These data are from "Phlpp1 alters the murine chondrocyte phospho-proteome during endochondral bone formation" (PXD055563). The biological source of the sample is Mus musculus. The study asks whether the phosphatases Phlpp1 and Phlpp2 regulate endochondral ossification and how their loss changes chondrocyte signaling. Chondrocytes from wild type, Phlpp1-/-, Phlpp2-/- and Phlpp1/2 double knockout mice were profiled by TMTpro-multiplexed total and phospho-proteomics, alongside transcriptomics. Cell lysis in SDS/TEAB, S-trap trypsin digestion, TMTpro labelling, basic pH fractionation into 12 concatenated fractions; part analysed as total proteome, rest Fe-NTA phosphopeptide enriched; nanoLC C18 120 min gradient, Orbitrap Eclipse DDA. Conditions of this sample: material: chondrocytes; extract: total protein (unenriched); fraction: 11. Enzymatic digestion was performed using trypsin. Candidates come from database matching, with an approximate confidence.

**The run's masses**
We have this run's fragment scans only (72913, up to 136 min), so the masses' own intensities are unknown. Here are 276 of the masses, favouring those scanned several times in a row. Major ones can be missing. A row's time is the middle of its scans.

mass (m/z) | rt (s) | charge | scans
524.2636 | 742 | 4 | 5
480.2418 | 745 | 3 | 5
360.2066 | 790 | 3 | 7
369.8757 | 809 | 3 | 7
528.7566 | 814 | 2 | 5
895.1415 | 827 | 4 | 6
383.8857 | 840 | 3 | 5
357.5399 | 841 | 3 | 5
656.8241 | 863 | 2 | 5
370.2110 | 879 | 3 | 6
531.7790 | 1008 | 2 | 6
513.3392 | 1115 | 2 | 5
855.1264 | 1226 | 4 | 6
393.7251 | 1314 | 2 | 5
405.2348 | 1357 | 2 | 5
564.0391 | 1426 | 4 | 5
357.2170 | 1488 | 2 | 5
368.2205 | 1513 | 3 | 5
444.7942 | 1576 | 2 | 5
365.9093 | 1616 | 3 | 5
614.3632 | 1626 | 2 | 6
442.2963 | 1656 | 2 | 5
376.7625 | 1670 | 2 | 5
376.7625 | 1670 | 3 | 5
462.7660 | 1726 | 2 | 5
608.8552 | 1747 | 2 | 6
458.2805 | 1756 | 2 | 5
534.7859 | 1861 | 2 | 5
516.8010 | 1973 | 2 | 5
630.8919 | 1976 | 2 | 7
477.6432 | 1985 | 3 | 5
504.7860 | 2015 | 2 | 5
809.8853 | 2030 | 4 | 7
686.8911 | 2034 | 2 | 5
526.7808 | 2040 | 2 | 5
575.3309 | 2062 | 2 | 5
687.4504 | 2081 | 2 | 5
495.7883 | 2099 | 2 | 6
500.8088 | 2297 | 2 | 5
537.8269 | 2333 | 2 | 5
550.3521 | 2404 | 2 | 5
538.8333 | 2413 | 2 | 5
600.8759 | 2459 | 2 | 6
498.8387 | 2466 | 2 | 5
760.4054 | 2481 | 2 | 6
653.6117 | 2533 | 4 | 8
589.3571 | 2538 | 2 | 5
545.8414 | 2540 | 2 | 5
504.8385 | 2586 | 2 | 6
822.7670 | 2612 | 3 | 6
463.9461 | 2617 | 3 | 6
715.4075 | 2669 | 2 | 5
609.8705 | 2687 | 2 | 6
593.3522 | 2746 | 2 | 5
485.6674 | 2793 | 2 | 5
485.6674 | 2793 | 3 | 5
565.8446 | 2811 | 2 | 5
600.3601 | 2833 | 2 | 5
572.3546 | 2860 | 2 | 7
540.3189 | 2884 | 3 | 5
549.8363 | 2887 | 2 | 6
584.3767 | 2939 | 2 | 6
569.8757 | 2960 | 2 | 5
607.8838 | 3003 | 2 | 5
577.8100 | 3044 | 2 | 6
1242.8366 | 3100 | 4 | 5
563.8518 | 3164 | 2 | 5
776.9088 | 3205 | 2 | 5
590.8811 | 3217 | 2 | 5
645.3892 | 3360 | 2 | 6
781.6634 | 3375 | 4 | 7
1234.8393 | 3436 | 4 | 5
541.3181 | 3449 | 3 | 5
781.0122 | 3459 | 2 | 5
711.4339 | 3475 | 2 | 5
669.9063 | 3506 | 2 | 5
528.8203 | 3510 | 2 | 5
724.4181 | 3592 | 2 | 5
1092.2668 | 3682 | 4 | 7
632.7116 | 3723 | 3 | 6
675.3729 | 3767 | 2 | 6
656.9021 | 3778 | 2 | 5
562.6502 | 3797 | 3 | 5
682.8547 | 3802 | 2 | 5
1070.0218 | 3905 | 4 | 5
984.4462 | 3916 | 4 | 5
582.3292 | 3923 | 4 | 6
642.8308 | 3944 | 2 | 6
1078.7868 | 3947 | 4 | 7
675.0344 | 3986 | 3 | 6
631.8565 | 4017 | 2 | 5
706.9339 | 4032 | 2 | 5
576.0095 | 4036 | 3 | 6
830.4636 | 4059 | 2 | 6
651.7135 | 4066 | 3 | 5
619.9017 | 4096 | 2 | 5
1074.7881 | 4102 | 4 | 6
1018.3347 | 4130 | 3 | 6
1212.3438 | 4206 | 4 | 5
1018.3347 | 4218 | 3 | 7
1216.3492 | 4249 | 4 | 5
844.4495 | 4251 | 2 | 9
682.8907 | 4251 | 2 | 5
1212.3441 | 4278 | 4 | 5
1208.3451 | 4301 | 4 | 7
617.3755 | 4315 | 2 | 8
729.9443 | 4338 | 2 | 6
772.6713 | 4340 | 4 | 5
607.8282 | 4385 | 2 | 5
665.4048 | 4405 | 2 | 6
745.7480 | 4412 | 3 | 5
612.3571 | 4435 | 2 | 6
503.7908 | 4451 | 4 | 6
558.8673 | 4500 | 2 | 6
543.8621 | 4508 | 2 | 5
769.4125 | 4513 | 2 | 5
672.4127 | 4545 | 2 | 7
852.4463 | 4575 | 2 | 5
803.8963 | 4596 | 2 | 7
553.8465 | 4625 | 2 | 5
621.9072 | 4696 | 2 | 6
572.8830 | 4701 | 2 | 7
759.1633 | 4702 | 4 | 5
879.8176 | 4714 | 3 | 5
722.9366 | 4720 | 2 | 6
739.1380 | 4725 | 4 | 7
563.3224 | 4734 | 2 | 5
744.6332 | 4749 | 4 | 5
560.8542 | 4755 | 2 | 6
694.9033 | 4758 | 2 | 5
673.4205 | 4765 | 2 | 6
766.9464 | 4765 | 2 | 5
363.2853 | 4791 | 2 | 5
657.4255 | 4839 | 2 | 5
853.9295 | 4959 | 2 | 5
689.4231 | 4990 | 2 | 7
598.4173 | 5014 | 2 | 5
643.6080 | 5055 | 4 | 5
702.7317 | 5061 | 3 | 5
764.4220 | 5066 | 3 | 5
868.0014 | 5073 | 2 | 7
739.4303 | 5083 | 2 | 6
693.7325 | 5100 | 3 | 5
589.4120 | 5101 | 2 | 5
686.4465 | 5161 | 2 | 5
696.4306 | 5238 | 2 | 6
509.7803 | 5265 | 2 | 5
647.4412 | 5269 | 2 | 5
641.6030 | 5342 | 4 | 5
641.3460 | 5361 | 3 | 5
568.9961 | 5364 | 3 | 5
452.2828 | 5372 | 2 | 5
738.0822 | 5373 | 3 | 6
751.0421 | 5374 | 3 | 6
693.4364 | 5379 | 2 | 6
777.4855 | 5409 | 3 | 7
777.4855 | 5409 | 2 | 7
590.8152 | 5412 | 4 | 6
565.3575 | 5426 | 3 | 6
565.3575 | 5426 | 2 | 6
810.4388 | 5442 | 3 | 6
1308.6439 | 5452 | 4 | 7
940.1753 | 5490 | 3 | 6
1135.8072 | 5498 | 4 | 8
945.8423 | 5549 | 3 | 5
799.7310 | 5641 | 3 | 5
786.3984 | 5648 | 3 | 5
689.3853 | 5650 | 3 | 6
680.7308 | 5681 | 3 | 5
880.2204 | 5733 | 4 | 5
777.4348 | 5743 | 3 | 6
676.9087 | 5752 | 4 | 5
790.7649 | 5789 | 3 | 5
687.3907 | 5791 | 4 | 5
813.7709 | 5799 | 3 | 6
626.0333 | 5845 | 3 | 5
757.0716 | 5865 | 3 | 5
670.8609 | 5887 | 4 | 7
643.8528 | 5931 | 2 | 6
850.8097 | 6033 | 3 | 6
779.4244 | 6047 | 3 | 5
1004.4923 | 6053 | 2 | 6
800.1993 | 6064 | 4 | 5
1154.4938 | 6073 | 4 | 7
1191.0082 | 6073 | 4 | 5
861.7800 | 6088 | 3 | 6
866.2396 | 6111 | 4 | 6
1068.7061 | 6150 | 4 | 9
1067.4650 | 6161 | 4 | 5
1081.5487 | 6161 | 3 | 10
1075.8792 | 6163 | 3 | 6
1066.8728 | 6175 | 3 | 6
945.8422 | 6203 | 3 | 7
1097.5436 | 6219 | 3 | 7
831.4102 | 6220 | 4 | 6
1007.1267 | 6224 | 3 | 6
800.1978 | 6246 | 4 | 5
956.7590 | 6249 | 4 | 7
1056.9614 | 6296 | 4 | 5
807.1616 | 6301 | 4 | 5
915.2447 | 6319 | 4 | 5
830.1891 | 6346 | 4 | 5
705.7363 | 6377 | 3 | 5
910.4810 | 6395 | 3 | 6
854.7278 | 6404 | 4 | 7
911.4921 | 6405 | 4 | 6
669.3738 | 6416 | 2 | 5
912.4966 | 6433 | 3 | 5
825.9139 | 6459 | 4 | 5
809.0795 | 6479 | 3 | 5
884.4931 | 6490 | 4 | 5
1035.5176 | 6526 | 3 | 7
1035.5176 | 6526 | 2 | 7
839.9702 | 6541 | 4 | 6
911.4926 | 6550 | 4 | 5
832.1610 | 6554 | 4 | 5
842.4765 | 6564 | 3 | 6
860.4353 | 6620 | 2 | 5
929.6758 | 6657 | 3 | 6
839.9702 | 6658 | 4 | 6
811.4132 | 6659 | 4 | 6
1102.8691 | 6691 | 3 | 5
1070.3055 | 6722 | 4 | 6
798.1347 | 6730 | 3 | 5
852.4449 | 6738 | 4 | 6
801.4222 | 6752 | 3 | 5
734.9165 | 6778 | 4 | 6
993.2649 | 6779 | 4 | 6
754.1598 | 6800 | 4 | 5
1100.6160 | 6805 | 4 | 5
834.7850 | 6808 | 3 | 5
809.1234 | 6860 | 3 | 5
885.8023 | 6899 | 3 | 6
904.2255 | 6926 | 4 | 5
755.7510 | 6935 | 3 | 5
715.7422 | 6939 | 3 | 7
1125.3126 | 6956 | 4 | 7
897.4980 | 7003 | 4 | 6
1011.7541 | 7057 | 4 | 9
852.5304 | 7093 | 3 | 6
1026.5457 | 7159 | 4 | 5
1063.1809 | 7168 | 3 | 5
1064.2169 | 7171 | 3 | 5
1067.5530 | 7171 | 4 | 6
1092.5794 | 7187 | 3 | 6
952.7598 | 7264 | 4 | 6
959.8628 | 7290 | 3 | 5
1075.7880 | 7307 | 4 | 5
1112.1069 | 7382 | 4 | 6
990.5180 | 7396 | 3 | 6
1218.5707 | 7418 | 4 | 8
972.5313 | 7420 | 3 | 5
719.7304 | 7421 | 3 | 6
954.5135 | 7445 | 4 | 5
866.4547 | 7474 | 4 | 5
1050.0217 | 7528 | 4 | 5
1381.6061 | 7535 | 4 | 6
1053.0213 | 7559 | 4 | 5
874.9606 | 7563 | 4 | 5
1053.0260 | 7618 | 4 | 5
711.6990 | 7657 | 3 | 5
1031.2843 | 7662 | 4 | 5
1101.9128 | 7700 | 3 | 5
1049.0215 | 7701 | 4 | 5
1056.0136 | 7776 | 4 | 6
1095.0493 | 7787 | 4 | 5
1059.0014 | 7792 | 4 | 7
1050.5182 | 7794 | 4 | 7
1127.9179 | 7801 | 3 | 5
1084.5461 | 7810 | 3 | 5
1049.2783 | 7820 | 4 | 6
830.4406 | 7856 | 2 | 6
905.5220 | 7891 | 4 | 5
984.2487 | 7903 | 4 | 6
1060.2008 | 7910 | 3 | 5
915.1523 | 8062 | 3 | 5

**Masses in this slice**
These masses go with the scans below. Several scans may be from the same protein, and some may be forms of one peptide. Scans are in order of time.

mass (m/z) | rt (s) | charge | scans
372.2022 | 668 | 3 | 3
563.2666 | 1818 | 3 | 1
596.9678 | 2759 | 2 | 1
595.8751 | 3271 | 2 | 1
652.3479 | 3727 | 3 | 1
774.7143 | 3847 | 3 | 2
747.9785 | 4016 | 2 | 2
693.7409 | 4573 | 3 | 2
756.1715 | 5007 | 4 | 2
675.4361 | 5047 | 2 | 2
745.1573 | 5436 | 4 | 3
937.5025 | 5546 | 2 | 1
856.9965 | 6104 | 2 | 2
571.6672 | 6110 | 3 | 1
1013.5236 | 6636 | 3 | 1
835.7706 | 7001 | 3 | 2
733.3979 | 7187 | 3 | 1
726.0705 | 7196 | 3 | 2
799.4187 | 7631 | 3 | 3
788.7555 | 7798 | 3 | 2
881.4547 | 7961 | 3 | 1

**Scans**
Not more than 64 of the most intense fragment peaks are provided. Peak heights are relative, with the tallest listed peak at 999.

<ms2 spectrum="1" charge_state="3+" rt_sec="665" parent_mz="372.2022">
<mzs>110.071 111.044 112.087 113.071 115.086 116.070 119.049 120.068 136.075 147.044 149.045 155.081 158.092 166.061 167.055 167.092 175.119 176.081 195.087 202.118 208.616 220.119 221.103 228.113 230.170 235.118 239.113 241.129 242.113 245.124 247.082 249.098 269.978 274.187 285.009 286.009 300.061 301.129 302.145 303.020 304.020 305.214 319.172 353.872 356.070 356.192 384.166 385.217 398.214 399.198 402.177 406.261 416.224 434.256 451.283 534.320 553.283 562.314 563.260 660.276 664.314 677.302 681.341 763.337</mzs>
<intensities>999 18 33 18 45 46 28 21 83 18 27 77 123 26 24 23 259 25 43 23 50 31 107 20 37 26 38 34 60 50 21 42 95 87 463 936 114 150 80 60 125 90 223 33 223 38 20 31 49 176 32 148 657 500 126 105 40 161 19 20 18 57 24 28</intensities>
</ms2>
Leading candidate: (+304.21)-EQHPGSR (secure, 98%)
Protein: Mini-chromosome maintenance complex-binding protein (Mcmbp, Q8R3C0)
Ions assigned:
175.119 → y1
319.172 → y3
416.224 → y4
208.616 → y4^2+
553.283 → y5
681.341 → y6
434.256 → b1
562.314 → b2
158.092 → y1-NH3
245.124 → y2-NH3
302.145 → y3-NH3
398.214 → y4-H2O
399.198 → y4-NH3
664.314 → y6-NH3
406.261 → a1
534.320 → a2
155.081 → internal PG
235.118 → internal HP
242.113 → internal PGS
110.071 → imm H
112.087 → imm R-NH3
305.214 → intact tag

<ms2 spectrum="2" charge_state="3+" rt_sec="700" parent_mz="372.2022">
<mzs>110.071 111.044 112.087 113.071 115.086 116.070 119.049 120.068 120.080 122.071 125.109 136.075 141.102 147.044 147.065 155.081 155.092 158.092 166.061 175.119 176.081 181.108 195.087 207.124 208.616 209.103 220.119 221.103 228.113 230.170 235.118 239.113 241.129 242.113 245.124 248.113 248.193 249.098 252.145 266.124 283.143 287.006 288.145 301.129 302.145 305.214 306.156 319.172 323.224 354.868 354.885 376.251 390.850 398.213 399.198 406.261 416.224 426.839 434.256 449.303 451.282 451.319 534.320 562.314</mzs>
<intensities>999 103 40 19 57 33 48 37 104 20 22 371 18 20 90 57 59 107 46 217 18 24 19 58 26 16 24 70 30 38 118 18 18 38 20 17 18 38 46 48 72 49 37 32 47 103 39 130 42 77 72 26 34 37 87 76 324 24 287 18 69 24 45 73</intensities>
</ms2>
The same precursor as scan 1. Recurring here: that scan's b1, b2, y1, y3, y4 and y4^2+.
Leading candidate: (+304.21)-EQHPGSR (probable, 95%)
Protein: Mini-chromosome maintenance complex-binding protein (Mcmbp, Q8R3C0)
Ions assigned:
175.119 → y1
319.172 → y3
416.224 → y4
208.616 → y4^2+
434.256 → b1
562.314 → b2
158.092 → y1-NH3
245.124 → y2-NH3
302.145 → y3-NH3
398.213 → y4-H2O
399.198 → y4-NH3
406.261 → a1
534.320 → a2
155.081 → internal PG
207.124 → internal HP-CO
235.118 → internal HP
242.113 → internal PGS
266.124 → internal QH
110.071 → imm H
112.087 → imm R-NH3
305.214 → intact tag

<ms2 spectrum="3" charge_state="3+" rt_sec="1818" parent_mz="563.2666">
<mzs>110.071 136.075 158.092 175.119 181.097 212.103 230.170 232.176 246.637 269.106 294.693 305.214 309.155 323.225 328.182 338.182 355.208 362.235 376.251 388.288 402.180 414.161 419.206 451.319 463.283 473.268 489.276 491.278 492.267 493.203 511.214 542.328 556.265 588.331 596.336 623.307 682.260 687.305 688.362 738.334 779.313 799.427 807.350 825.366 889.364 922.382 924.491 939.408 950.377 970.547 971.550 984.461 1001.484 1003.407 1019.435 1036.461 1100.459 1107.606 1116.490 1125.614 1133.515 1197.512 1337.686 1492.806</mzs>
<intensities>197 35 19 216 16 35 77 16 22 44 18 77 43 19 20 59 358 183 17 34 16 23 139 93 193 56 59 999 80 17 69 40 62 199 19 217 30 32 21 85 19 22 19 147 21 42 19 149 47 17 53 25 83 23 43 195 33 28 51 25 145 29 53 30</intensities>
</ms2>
Leading candidate: (+304.21)-GEPPNSDMHPM(+15.99)R (secure, 99%)
Protein: Serine/threonine-protein kinase 26 (Stk26, Q99JT2)
Ions assigned:
175.119 → y1
419.206 → y3
556.265 → y4
687.305 → y5
889.364 → y7
1003.407 → y8
1100.459 → y9
1197.512 → y10
362.235 → b1
491.278 → b2
588.331 → b3
799.427 → b5
1001.484 → b7
158.092 → y1-NH3
355.208 → y3-CH4SO
402.180 → y3-NH3
492.267 → y4-CH4SO
623.307 → y5-CH4SO
738.334 → y6-CH4SO
825.366 → y7-CH4SO
939.408 → y8-CH4SO
493.203 → y8-H2O^2+
1036.461 → y9-CH4SO
1133.515 → y10-CH4SO
473.268 → b2-H2O
984.461 → b7-NH3
463.283 → a2
212.103 → internal PN
269.106 → internal MH
309.155 → internal PPN
414.161 → internal PNSD
511.214 → internal PPNSD
682.260 → internal PNSDMH
110.071 → imm H
305.214 → intact tag

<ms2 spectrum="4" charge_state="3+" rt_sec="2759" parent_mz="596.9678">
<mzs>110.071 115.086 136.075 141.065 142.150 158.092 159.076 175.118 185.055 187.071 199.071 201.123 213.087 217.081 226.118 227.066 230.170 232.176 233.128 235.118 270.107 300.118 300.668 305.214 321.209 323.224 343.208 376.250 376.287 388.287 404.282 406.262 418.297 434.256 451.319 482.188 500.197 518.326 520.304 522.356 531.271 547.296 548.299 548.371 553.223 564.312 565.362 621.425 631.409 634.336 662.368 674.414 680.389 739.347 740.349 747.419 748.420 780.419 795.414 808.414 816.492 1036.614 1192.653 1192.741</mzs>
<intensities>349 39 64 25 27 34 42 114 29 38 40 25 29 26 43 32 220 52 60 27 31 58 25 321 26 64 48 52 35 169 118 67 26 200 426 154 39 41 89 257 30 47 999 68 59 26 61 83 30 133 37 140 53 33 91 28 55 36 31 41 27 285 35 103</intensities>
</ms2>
Leading candidate: (+304.21)-ENPYGEDDNK(+304.21) (secure, 99%)
Protein: Integrator complex subunit 14 (Ints14, Q8R3P6)
Ions assigned:
451.319 → y1
565.362 → y2
680.389 → y3
795.414 → y4
434.256 → b1
548.299 → b2
808.414 → b4
531.271 → b2-NH3
406.262 → a1
520.304 → a2
780.419 → a4
136.075 → imm Y
305.214 → intact tag

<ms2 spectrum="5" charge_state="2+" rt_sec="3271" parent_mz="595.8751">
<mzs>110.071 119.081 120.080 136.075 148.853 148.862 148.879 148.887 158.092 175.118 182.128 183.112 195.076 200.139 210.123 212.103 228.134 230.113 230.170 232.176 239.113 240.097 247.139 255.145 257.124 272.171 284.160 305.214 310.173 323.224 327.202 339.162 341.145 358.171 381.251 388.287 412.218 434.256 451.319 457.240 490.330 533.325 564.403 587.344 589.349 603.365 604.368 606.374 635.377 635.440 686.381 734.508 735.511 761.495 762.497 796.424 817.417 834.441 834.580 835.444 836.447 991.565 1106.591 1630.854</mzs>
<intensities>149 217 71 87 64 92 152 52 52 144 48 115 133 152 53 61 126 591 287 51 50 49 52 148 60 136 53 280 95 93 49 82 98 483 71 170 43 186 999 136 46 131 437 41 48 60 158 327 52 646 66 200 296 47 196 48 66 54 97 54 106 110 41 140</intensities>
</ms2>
Leading candidate: TQQVVAIK(+304.21) (secure, 99%)
Protein: Serine/threonine-protein kinase 26 (Stk26, Q99JT2)
Ions assigned:
451.319 → y1
564.403 → y2
635.440 → y3
734.508 → y4
230.113 → b2
358.171 → b3
457.240 → b4
212.103 → b2-H2O
341.145 → b3-NH3
327.202 → internal QVV
305.214 → intact tag

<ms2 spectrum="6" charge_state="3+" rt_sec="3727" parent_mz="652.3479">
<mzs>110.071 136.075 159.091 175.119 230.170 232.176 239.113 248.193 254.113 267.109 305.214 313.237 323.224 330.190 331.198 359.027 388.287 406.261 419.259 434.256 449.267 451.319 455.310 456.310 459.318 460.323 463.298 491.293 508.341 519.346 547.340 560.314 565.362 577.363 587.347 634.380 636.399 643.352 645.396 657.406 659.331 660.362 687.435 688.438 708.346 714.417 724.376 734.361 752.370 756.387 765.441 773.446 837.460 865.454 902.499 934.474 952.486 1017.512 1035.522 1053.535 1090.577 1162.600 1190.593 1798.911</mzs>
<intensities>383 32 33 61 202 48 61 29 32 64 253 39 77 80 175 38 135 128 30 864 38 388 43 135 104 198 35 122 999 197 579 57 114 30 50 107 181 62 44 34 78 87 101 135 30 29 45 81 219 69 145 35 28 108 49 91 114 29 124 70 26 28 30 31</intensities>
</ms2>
Leading candidate: (+304.21)-WC(+57.02)TISTHEANK(+304.21) (secure, 99%)
Protein: Serotransferrin (TF, Q29443, Bos taurus), a common contaminant
Ions assigned:
451.319 → y1
565.362 → y2
636.399 → y3
765.441 → y4
902.499 → y5
1090.577 → y7
491.293 → b1
752.370 → b3
865.454 → b4
952.486 → b5
1053.535 → b6
1190.593 → b7
734.361 → b3-H2O
934.474 → b5-H2O
1035.522 → b6-H2O
463.298 → a1
724.376 → a3
837.460 → a4
1162.600 → a7
110.071 → imm H
159.091 → imm W
305.214 → intact tag

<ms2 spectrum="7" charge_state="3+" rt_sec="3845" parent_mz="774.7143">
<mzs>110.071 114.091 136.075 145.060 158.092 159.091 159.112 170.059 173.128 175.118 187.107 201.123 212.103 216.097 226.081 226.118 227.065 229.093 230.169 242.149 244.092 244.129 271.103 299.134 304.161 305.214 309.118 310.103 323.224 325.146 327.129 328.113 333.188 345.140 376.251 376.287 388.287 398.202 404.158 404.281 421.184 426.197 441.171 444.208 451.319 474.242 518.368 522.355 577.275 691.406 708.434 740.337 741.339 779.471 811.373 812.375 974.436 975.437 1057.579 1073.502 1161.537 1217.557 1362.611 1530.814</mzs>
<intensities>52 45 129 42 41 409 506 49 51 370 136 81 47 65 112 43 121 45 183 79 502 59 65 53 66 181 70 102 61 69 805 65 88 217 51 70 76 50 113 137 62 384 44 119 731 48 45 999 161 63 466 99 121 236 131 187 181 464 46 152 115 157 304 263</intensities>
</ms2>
Leading candidate: DQTVIQNTDGNNNEAWAK(+304.21) (probable, 90%)
Protein: Serotransferrin (TF, Q29443, Bos taurus), a common contaminant
Ions assigned:
451.319 → y1
522.355 → y2
708.434 → y3
779.471 → y4
244.092 → b2
345.140 → b3
444.208 → b4
691.406 → y3-NH3
226.081 → b2-H2O
227.065 → b2-NH3
327.129 → b3-H2O
328.113 → b3-NH3
426.197 → b4-H2O
216.097 → a2
173.128 → internal TV-CO
201.123 → internal TV
229.093 → internal NN
242.149 → internal IQ
159.091 → imm W
305.214 → intact tag

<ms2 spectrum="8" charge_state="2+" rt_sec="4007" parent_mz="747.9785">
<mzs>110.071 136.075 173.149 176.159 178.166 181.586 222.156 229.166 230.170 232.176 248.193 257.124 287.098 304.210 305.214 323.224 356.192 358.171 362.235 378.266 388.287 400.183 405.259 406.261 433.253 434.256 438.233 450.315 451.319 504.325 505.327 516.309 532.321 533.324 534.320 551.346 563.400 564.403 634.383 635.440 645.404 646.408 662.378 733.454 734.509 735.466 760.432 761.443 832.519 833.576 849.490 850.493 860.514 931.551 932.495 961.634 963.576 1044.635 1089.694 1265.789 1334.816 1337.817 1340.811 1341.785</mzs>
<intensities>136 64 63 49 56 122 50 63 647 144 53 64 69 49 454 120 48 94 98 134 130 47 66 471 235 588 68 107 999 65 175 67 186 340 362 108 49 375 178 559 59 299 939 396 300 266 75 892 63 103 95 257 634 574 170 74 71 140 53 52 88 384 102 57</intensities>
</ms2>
Relative to scan 5, the neutral mass is about 304.21 Da heavier. Shared peaks include that scan's y1, y2, y3 and y4. Moved by the same mass: that scan's b2 to 534.320, b3 to 662.378, b4 to 761.443.
Leading candidate: (+304.21)-TQQVVAIK(+304.21) (secure, 99%)
Protein: Serine/threonine-protein kinase 26 (Stk26, Q99JT2)
Ions assigned:
451.319 → y1
564.403 → y2
635.440 → y3
734.509 → y4
833.576 → y5
961.634 → y6
1089.694 → y7
406.261 → b1
534.320 → b2
662.378 → b3
761.443 → b4
860.514 → b5
931.551 → b6
1044.635 → b7
516.309 → b2-H2O
378.266 → a1
634.383 → a3
733.454 → a4
832.519 → a5
257.124 → internal QQ
356.192 → internal QQV
305.214 → intact tag

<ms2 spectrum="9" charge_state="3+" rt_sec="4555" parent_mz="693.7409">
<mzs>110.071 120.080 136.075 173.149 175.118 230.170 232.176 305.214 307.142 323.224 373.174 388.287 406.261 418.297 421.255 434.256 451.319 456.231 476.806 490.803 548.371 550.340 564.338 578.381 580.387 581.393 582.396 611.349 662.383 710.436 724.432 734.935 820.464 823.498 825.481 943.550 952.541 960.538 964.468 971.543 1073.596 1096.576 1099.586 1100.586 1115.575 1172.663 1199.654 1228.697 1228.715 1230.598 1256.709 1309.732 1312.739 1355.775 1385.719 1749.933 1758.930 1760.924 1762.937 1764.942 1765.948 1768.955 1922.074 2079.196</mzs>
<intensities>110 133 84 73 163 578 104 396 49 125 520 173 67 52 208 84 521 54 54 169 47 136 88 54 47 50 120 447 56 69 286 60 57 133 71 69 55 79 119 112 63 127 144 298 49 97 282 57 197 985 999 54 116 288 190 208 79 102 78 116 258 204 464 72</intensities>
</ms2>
Leading candidate: (+304.21)-K(+304.21)ENFEVLC(+57.02)K(+304.21) (secure, 98%)
Protein: Serotransferrin (TF, Q29443, Bos taurus), a common contaminant
Ions assigned:
451.319 → y1
611.349 → y2
724.432 → y3
823.498 → y4
952.541 → y5
490.803 → b3^2+
564.338 → b4^2+
1256.709 → b5
1355.775 → b6
734.935 → b7^2+
1228.715 → a5
2079.196 → p
120.080 → imm F
305.214 → intact tag

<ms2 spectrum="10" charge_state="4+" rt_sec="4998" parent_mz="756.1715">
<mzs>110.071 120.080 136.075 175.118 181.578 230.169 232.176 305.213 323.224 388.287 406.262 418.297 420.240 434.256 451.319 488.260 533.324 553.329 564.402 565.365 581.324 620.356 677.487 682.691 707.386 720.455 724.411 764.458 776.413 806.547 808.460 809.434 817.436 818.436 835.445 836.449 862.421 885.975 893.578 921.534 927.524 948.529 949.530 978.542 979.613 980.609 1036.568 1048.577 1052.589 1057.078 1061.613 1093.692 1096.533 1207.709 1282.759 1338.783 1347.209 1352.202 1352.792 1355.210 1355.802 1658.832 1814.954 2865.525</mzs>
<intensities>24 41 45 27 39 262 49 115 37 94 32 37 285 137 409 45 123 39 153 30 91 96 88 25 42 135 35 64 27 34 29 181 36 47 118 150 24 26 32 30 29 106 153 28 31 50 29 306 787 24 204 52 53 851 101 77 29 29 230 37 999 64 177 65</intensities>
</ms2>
Leading candidate: (+304.21)-EFIDAC(+57.02)LNK(+304.21)DPSFRPTAK(+304.21) (probable, 90%)
Protein: Serine/threonine-protein kinase 26 (Stk26, Q99JT2)
Ions assigned:
451.319 → y1
720.455 → y4
1207.709 → y8
434.256 → b1
581.324 → b2
809.434 → b4
1814.954 → b10
406.262 → a1
553.329 → a2
488.260 → internal PSFR
120.080 → imm F
305.213 → intact tag
Likely also present: (+304.21)-DLSSQLLK(+304.21)/2 at m/z 756.47, with b2 533.324, y2 564.402, b3 620.356, y3 677.487, b4 707.386, b5 835.445, b6 948.529, y6 979.613, b7 1061.613

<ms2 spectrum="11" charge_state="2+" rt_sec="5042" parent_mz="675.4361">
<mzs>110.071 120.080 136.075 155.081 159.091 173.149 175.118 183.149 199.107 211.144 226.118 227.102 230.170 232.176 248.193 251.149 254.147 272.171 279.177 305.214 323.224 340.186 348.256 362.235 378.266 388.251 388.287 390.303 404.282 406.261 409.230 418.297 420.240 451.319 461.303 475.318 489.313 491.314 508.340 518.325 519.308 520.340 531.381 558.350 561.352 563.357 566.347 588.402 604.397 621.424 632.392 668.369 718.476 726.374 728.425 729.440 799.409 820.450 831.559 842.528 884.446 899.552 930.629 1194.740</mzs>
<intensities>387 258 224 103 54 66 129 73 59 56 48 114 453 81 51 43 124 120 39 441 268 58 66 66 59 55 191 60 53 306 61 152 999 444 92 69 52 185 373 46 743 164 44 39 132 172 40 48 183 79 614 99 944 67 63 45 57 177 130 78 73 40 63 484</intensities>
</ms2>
Leading candidate: (+304.21)-DVLPLGK(+304.21) (secure, 99%)
Protein: Mini-chromosome maintenance complex-binding protein (Mcmbp, Q8R3C0)
Ions assigned:
451.319 → y1
508.340 → y2
621.424 → y3
718.476 → y4
831.559 → y5
930.629 → y6
420.240 → b1
519.308 → b2
632.392 → b3
729.440 → b4
842.528 → b5
899.552 → b6
491.314 → a2
604.397 → a3
183.149 → internal LP-CO
211.144 → internal LP
305.214 → intact tag

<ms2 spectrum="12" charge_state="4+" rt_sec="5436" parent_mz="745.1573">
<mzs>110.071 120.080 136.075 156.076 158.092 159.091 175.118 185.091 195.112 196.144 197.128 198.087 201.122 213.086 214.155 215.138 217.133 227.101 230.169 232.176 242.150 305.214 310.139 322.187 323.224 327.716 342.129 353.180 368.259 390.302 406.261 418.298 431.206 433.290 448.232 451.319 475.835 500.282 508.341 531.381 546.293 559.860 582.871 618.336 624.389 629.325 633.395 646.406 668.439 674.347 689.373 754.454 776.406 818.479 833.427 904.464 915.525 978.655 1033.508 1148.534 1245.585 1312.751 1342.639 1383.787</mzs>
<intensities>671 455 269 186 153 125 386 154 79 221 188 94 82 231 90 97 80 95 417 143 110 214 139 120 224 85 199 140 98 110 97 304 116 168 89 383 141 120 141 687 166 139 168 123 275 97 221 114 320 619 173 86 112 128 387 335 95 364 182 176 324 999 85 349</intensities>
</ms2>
Leading candidate: (+304.21)-K(+304.21)QIWTLEQPPDEAGSAAVC(+57.02)LR (secure, 99%)
Protein: Fascin (Fscn1, Q61553)
Ions assigned:
175.118 → y1
448.232 → y3
618.336 → y5
689.373 → y6
776.406 → y7
833.427 → y8
904.464 → y9
1033.508 → y10
1148.534 → y11
1245.585 → y12
1342.639 → y13
433.290 → b2^2+
978.655 → b3
582.871 → b4^2+
633.395 → b5^2+
754.454 → b7^2+
818.479 → b8^2+
158.092 → y1-NH3
431.206 → y3-NH3
624.389 → b5-H2O^2+
242.150 → internal AAV
310.139 → internal PPD
342.129 → internal PDE
159.091 → imm W
305.214 → intact tag

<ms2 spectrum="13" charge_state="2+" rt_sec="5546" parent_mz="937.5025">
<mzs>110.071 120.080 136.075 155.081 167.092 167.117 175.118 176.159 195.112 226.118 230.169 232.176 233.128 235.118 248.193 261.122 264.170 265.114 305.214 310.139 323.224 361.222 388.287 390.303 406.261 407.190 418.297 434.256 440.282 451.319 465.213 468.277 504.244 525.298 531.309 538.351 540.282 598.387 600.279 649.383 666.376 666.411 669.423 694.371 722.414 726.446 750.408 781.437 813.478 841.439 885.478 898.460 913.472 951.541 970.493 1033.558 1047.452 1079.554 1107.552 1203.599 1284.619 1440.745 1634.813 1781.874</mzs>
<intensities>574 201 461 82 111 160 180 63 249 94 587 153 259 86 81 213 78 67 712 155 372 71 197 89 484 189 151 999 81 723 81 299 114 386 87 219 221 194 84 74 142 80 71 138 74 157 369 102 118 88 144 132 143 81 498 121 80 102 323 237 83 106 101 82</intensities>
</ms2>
Leading candidate: (+304.21)-EPYFGYSGAFK(+304.21) (secure, 99%)
Protein: Serotransferrin (TF, Q29443, Bos taurus), a common contaminant
Ions assigned:
451.319 → y1
598.387 → y2
669.423 → y3
726.446 → y4
813.478 → y5
1033.558 → y7
1440.745 → y10
434.256 → b1
531.309 → b2
694.371 → b3
841.439 → b4
898.460 → b5
406.261 → a1
666.376 → a3
465.213 → internal PYFG
120.080 → imm F
136.075 → imm Y
305.214 → intact tag

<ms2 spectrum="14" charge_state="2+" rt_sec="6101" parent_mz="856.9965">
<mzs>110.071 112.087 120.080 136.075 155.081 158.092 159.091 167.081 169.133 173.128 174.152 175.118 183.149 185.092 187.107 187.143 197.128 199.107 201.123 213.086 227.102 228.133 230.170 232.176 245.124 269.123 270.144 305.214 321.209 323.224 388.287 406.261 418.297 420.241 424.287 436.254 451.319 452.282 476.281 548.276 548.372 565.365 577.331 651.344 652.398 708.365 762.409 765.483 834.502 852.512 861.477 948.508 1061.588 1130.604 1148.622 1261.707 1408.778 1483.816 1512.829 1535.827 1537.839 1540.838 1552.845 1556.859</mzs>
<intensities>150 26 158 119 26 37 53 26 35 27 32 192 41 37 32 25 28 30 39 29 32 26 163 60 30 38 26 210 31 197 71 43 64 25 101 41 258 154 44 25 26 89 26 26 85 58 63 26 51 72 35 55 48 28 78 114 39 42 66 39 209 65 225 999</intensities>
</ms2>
Leading candidate: (+304.21)-FLSLSVGQTTLSR (secure, 99%)
Protein: Mini-chromosome maintenance complex-binding protein (Mcmbp, Q8R3C0)
Ions assigned:
175.118 → y1
476.281 → y4
577.331 → y5
762.409 → y7
861.477 → y8
948.508 → y9
1061.588 → y10
1148.622 → y11
1261.707 → y12
452.282 → b1
565.365 → b2
652.398 → b3
765.483 → b4
852.512 → b5
158.092 → y1-NH3
245.124 → y2-NH3
1130.604 → y11-H2O
834.502 → b5-H2O
424.287 → a1
112.087 → imm R-NH3
120.080 → imm F
305.214 → intact tag

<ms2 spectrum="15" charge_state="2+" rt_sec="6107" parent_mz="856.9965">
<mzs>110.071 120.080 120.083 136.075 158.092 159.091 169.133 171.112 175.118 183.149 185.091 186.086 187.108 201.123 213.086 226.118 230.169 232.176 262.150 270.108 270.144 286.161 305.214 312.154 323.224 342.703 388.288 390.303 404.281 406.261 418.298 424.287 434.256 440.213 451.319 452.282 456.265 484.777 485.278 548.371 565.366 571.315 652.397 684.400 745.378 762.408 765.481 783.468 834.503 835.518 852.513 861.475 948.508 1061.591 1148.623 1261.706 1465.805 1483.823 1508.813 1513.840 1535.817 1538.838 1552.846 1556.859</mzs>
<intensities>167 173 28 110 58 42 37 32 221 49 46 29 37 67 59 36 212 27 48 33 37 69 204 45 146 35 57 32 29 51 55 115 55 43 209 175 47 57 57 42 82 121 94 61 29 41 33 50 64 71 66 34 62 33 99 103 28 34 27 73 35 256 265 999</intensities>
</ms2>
Same precursor as scan 14 and at about the same time. The peaks in common include that scan's b5, y1, y7, y8, y9, y10, y11 and y12.
Leading candidate: (+304.21)-FLSLSVGQTTLSR (secure, 99%)
Protein: Mini-chromosome maintenance complex-binding protein (Mcmbp, Q8R3C0)
Ions assigned:
175.118 → y1
262.150 → y2
762.408 → y7
861.475 → y8
948.508 → y9
1061.591 → y10
1148.623 → y11
1261.706 → y12
452.282 → b1
565.366 → b2
652.397 → b3
765.481 → b4
852.513 → b5
158.092 → y1-NH3
745.378 → y7-NH3
834.503 → b5-H2O
424.287 → a1
120.080 → imm F
305.214 → intact tag

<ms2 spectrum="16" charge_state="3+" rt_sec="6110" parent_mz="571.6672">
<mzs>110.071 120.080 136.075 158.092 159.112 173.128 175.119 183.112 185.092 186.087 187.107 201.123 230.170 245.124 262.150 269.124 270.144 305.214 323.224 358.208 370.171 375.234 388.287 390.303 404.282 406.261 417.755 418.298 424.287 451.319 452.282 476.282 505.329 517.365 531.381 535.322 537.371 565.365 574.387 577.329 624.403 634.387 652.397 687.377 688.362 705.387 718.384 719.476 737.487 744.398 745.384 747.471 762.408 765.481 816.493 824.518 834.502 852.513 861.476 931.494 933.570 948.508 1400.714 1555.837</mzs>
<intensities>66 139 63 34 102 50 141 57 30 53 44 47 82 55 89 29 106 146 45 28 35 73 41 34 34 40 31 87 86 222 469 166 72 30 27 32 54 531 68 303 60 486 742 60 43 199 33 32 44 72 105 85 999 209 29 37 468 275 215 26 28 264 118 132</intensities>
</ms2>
Same neutral mass as scan 14, in a different charge state and at about the same time. Recurring here: scan 14's b4, b5, y1, y4, y5, y7, y8 and y9.
Leading candidate: (+304.21)-FLSLSVGQTTLSR (secure, 99%)
Protein: Mini-chromosome maintenance complex-binding protein (Mcmbp, Q8R3C0)
Ions assigned:
175.119 → y1
262.150 → y2
375.234 → y3
476.282 → y4
577.329 → y5
705.387 → y6
762.408 → y7
861.476 → y8
948.508 → y9
452.282 → b1
565.365 → b2
652.397 → b3
765.481 → b4
852.513 → b5
158.092 → y1-NH3
245.124 → y2-NH3
358.208 → y3-NH3
687.377 → y6-H2O
688.362 → y6-NH3
744.398 → y7-H2O
745.384 → y7-NH3
634.387 → b3-H2O
747.471 → b4-H2O
834.502 → b5-H2O
933.570 → b6-H2O
424.287 → a1
537.371 → a2
624.403 → a3
737.487 → a4
824.518 → a5
159.112 → internal SV-CO
173.128 → internal LS-CO
183.112 → internal LS-H2O
186.087 → internal GQ
187.107 → internal SV
201.123 → internal LS
120.080 → imm F
305.214 → intact tag

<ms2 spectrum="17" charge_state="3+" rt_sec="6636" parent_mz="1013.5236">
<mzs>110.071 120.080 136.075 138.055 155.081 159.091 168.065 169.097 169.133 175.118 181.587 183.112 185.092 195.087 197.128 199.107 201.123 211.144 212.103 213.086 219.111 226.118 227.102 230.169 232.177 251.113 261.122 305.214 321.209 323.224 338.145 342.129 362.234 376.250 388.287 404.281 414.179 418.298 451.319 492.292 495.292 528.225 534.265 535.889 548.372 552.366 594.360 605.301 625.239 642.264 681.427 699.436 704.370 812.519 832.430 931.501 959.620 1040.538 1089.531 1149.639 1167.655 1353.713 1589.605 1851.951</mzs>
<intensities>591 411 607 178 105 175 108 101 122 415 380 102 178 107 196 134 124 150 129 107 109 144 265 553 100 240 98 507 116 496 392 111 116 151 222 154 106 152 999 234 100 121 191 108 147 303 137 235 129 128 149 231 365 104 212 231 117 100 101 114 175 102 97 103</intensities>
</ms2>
Leading candidate: (+42.01)-AHSPVAVQVPGMQNNIADPEELFTK(+304.21) (secure, 99%)
Protein: Serine/threonine-protein kinase 26 (Stk26, Q99JT2)
Ions assigned:
451.319 → y1
552.366 → y2
699.436 → y3
812.519 → y4
1167.655 → y7
1353.713 → y9
251.113 → b2
338.145 → b3
534.265 → b5
605.301 → b6
704.370 → b7
832.430 → b8
931.501 → b9
681.427 → y3-H2O
1149.639 → y7-H2O
342.129 → internal DPE
414.179 → internal PGMQ
495.292 → internal PVAVQ
528.225 → internal PGMQN
594.360 → internal PVAVQV
642.264 → internal PGMQNN
110.071 → imm H
120.080 → imm F
305.214 → intact tag

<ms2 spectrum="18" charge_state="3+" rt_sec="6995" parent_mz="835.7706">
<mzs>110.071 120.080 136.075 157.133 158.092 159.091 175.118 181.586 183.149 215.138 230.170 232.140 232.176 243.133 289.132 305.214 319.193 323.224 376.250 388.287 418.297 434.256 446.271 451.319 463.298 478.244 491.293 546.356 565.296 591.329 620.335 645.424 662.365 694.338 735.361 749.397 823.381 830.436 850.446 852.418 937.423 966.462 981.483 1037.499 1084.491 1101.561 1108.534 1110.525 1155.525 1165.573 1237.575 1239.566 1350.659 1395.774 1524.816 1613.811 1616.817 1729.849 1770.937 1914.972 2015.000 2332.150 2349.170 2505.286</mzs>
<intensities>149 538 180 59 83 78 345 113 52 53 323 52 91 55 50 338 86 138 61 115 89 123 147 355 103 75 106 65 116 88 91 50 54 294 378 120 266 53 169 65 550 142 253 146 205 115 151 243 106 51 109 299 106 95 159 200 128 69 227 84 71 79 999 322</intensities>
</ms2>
Leading candidate: (+304.21)-WEDVK(+304.21)EEMTSALATMR (secure, 99%)
Protein: MAP kinase-activated protein kinase 2 (Mapkapk2, P49138)
Ions assigned:
175.118 → y1
478.244 → y4
591.329 → y5
662.365 → y6
749.397 → y7
850.446 → y8
981.483 → y9
1110.525 → y10
1239.566 → y11
1770.937 → y13
2015.000 → y15
491.293 → b1
620.335 → b2
735.361 → b3
1395.774 → b6
1524.816 → b7
1914.972 → b11
158.092 → y1-NH3
289.132 → y2-NH3
463.298 → a1
2505.286 → p
159.091 → imm W
305.214 → intact tag
Likely also present: (+304.21)-EMEENFALEAANYQDTIGR/3 at m/z 835.74, with y2 232.140, y4 446.271, b2 565.296, b3 694.338, b4 823.381, y7 852.418, b5 937.423, y8 966.462, y9 1037.499, b6 1084.491, y10 1108.534, b7 1155.525, y11 1237.575, y12 1350.659

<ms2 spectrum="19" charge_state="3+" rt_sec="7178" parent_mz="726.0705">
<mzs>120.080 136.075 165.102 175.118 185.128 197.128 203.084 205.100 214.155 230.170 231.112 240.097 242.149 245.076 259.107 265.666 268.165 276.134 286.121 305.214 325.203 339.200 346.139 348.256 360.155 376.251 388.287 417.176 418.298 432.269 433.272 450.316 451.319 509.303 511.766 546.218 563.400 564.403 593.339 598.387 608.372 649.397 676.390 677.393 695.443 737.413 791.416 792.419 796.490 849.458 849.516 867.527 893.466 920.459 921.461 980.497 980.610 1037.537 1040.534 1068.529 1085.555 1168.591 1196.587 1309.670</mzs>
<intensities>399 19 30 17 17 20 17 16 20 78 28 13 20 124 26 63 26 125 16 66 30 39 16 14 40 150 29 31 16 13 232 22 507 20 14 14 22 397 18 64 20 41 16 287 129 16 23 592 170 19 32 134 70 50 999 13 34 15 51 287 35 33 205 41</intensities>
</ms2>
Leading candidate: (+304.21)-AGPFDEFQIATMLK(+304.21) (secure, 99%)
Protein: Serine/threonine-protein kinase 26 (Stk26, Q99JT2)
Ions assigned:
451.319 → y1
564.403 → y2
695.443 → y3
796.490 → y4
867.527 → y5
980.610 → y6
376.251 → b1
433.272 → b2
677.393 → b4
792.419 → b5
921.461 → b6
1068.529 → b7
1196.587 → b8
1309.670 → b9
849.516 → y5-H2O
348.256 → a1
649.397 → a4
893.466 → a6
1040.534 → a7
1168.591 → a8
185.128 → internal IA
214.155 → internal QI-CO
242.149 → internal QI
245.076 → internal DE
276.134 → internal FQ
360.155 → internal PFD
417.176 → internal GPFD
120.080 → imm F
305.214 → intact tag

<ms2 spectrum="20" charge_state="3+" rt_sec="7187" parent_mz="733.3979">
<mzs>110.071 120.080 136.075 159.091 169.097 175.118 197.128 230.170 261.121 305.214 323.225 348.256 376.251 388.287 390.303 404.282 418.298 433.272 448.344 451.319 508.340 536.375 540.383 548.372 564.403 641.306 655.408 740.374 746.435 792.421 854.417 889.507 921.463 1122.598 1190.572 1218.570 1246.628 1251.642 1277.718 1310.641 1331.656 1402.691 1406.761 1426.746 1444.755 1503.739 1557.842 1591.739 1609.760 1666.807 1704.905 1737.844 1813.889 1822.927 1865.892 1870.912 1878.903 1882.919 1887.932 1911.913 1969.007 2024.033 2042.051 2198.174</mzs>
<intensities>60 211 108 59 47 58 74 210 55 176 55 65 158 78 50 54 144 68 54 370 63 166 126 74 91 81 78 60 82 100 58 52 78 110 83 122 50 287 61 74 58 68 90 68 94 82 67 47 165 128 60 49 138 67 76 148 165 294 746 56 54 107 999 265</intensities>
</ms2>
Leading candidate: unassigned

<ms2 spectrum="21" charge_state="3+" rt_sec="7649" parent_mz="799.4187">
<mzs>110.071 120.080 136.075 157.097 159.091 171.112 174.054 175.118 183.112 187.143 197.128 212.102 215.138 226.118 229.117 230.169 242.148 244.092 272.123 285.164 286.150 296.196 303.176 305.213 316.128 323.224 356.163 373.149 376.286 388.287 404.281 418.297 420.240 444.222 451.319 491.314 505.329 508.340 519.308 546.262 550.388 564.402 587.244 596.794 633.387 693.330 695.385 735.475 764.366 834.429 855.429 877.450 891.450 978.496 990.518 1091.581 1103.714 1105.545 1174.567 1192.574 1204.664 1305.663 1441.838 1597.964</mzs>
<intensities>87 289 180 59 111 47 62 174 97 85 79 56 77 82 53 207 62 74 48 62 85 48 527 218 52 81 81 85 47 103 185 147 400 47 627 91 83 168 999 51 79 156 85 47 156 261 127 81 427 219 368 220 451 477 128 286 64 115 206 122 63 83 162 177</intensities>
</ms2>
Leading candidate: (+304.21)-DVPW(+31.99)GVDSLITLAFQDQR (probable, 90%)
Protein: Fascin (Fscn1, Q61553)
Ions assigned:
175.118 → y1
303.176 → y2
546.262 → y4
693.330 → y5
764.366 → y6
877.450 → y7
978.496 → y8
1091.581 → y9
1204.664 → y10
420.240 → b1
519.308 → b2
834.429 → b4
891.450 → b5
990.518 → b6
1105.545 → b7
1192.574 → b8
1305.663 → b9
285.164 → y2-H2O
286.150 → y2-NH3
1174.567 → b8-H2O
491.314 → a2
157.097 → internal GV
187.143 → internal IT-CO
197.128 → internal VP
215.138 → internal IT
244.092 → internal QD
272.123 → internal GVD
316.128 → internal PW(+31.99)
373.149 → internal PW(+31.99)G
587.244 → internal PW(+31.99)GVD
120.080 → imm F
159.091 → imm W
305.213 → intact tag

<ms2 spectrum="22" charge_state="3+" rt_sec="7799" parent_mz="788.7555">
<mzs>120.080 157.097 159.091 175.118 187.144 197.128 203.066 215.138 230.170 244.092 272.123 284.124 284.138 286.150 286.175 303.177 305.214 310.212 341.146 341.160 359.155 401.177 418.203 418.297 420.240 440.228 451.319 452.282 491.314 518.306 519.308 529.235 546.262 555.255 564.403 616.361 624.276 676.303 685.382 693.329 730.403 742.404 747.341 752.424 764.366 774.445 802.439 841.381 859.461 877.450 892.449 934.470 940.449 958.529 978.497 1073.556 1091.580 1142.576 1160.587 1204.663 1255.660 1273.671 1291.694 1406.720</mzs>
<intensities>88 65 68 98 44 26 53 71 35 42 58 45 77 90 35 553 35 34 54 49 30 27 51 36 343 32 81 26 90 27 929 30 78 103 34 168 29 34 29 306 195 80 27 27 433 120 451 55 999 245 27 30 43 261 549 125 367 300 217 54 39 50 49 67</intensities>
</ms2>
Against scan 21, this peptide measures about 31.99 Da lighter. Shared peaks include scan 21's y2, y4, y5, y6, y7, y8, y9 and y10. Shifted by that mass: that scan's b4 to 802.439, b5 to 859.461, b6 to 958.529, b7 to 1073.556, b8 to 1160.587.
Leading candidate: (+304.21)-DVPWGVDSLITLAFQDQR (secure, 99%)
Protein: Fascin (Fscn1, Q61553)
Ions assigned:
175.118 → y1
303.177 → y2
418.203 → y3
546.262 → y4
693.329 → y5
764.366 → y6
877.450 → y7
978.497 → y8
1091.580 → y9
1204.663 → y10
1291.694 → y11
1406.720 → y12
420.240 → b1
519.308 → b2
616.361 → b3
802.439 → b4
859.461 → b5
958.529 → b6
1073.556 → b7
1160.587 → b8
1273.671 → b9
286.150 → y2-NH3
401.177 → y3-NH3
529.235 → y4-NH3
676.303 → y5-NH3
747.341 → y6-NH3
1142.576 → b8-H2O
1255.660 → b9-H2O
491.314 → a2
774.445 → a4
157.097 → internal GV
187.144 → internal IT-CO
197.128 → internal VP
203.066 → internal DS
215.138 → internal IT
244.092 → internal QD
272.123 → internal GVD
284.138 → internal PW
286.175 → internal TLA
341.160 → internal PWG
359.155 → internal GVDS
440.228 → internal VPWG
555.255 → internal PWGVD
120.080 → imm F
159.091 → imm W
305.214 → intact tag

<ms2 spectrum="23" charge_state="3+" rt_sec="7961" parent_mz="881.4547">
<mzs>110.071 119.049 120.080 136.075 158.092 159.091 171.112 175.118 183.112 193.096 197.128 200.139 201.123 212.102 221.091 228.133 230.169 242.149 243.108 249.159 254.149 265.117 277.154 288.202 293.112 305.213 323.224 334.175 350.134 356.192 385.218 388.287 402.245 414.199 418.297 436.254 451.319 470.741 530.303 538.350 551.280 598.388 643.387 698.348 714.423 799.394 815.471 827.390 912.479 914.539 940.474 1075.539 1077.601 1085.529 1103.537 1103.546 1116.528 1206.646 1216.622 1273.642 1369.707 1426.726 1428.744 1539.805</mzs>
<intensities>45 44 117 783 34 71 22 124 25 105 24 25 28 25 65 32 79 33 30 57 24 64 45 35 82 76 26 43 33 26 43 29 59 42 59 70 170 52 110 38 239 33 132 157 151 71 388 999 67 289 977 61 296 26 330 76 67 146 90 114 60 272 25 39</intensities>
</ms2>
Leading candidate: (+304.21)-MDFELYLGYEYVTALQNLR (secure, 99%)
Protein: Serotransferrin (TF, Q29443, Bos taurus), a common contaminant
Ions assigned:
175.118 → y1
288.202 → y2
402.245 → y3
530.303 → y4
643.387 → y5
714.423 → y6
815.471 → y7
914.539 → y8
1077.601 → y9
1206.646 → y10
1369.707 → y11
1426.726 → y12
1539.805 → y13
436.254 → b1
551.280 → b2
698.348 → b3
827.390 → b4
940.474 → b5
1103.537 → b6
1216.622 → b7
1273.642 → b8
158.092 → y1-NH3
385.218 → y3-NH3
1085.529 → b6-H2O
799.394 → a4
912.479 → a5
1075.539 → a6
171.112 → internal LG
183.112 → internal VT-H2O
193.096 → internal GY-CO
200.139 → internal NL-CO
201.123 → internal VT
221.091 → internal GY
228.133 → internal NL
242.149 → internal LQ
243.108 → internal QN
249.159 → internal LY-CO
265.117 → internal YE-CO
277.154 → internal LY
293.112 → internal YE
334.175 → internal YLG
350.134 → internal GYE
356.192 → internal LQN
120.080 → imm F
136.075 → imm Y
305.213 → intact tag

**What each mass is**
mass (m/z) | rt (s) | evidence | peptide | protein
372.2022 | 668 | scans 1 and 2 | (+304.21)-EQHPGSR | Mcmbp
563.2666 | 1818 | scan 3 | (+304.21)-GEPPNSDMHPM(+15.99)R | Stk26
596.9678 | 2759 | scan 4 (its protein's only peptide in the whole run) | (+304.21)-ENPYGEDDNK(+304.21) | Ints14 (rests on one peptide)
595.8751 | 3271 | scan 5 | TQQVVAIK(+304.21) | Stk26
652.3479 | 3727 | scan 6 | (+304.21)-WC(+57.02)TISTHEANK(+304.21) | TF of Bos taurus, a contaminant
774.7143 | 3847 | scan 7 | DQTVIQNTDGNNNEAWAK(+304.21) | TF of Bos taurus, a contaminant
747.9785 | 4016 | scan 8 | (+304.21)-TQQVVAIK(+304.21) | Stk26
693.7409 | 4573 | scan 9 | (+304.21)-K(+304.21)ENFEVLC(+57.02)K(+304.21) | TF of Bos taurus, a contaminant
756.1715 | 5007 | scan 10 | (+304.21)-EFIDAC(+57.02)LNK(+304.21)DPSFRPTAK(+304.21) | Stk26
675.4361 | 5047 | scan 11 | (+304.21)-DVLPLGK(+304.21) | Mcmbp
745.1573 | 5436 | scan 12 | (+304.21)-K(+304.21)QIWTLEQPPDEAGSAAVC(+57.02)LR | Fscn1
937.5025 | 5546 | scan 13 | (+304.21)-EPYFGYSGAFK(+304.21) | TF of Bos taurus, a contaminant
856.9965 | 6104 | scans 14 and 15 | (+304.21)-FLSLSVGQTTLSR | Mcmbp
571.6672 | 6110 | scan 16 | (+304.21)-FLSLSVGQTTLSR | Mcmbp
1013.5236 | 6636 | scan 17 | (+42.01)-AHSPVAVQVPGMQNNIADPEELFTK(+304.21) | Stk26
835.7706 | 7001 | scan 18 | (+304.21)-WEDVK(+304.21)EEMTSALATMR | Mapkapk2
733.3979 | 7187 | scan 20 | unassigned | -
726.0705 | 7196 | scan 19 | (+304.21)-AGPFDEFQIATMLK(+304.21) | Stk26
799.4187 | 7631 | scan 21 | (+304.21)-DVPW(+31.99)GVDSLITLAFQDQR | Fscn1
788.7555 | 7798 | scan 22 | (+304.21)-DVPWGVDSLITLAFQDQR | Fscn1
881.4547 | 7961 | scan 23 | (+304.21)-MDFELYLGYEYVTALQNLR | TF of Bos taurus, a contaminant

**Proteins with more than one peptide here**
- Scans 1, 2, 11, 14, 15 and 16: 3 peptides of Mini-chromosome maintenance complex-binding protein (Mcmbp, Q8R3C0). These scans cover residues 183-189, 382-388 and 602-614 of its 642 residues.
- Scans 3, 5, 8, 10, 17 and 19: 5 peptides of Serine/threonine-protein kinase 26 (Stk26, Q99JT2). These scans cover residues 2-26, 46-53, 113-126, 215-226 and 249-266 of its 416 residues.
- Scans 6, 7, 9, 13 and 23: 5 peptides of Serotransferrin (TF, Q29443, Bos taurus), a common contaminant. These scans cover residues 27-37, 206-216, 332-350, 561-578 and 582-590 of its 704 residues.
- Scans 12, 21 and 22: 2 peptides of Fascin (Fscn1, Q61553). These scans cover residues 43-63 and 168-185 of its 493 residues.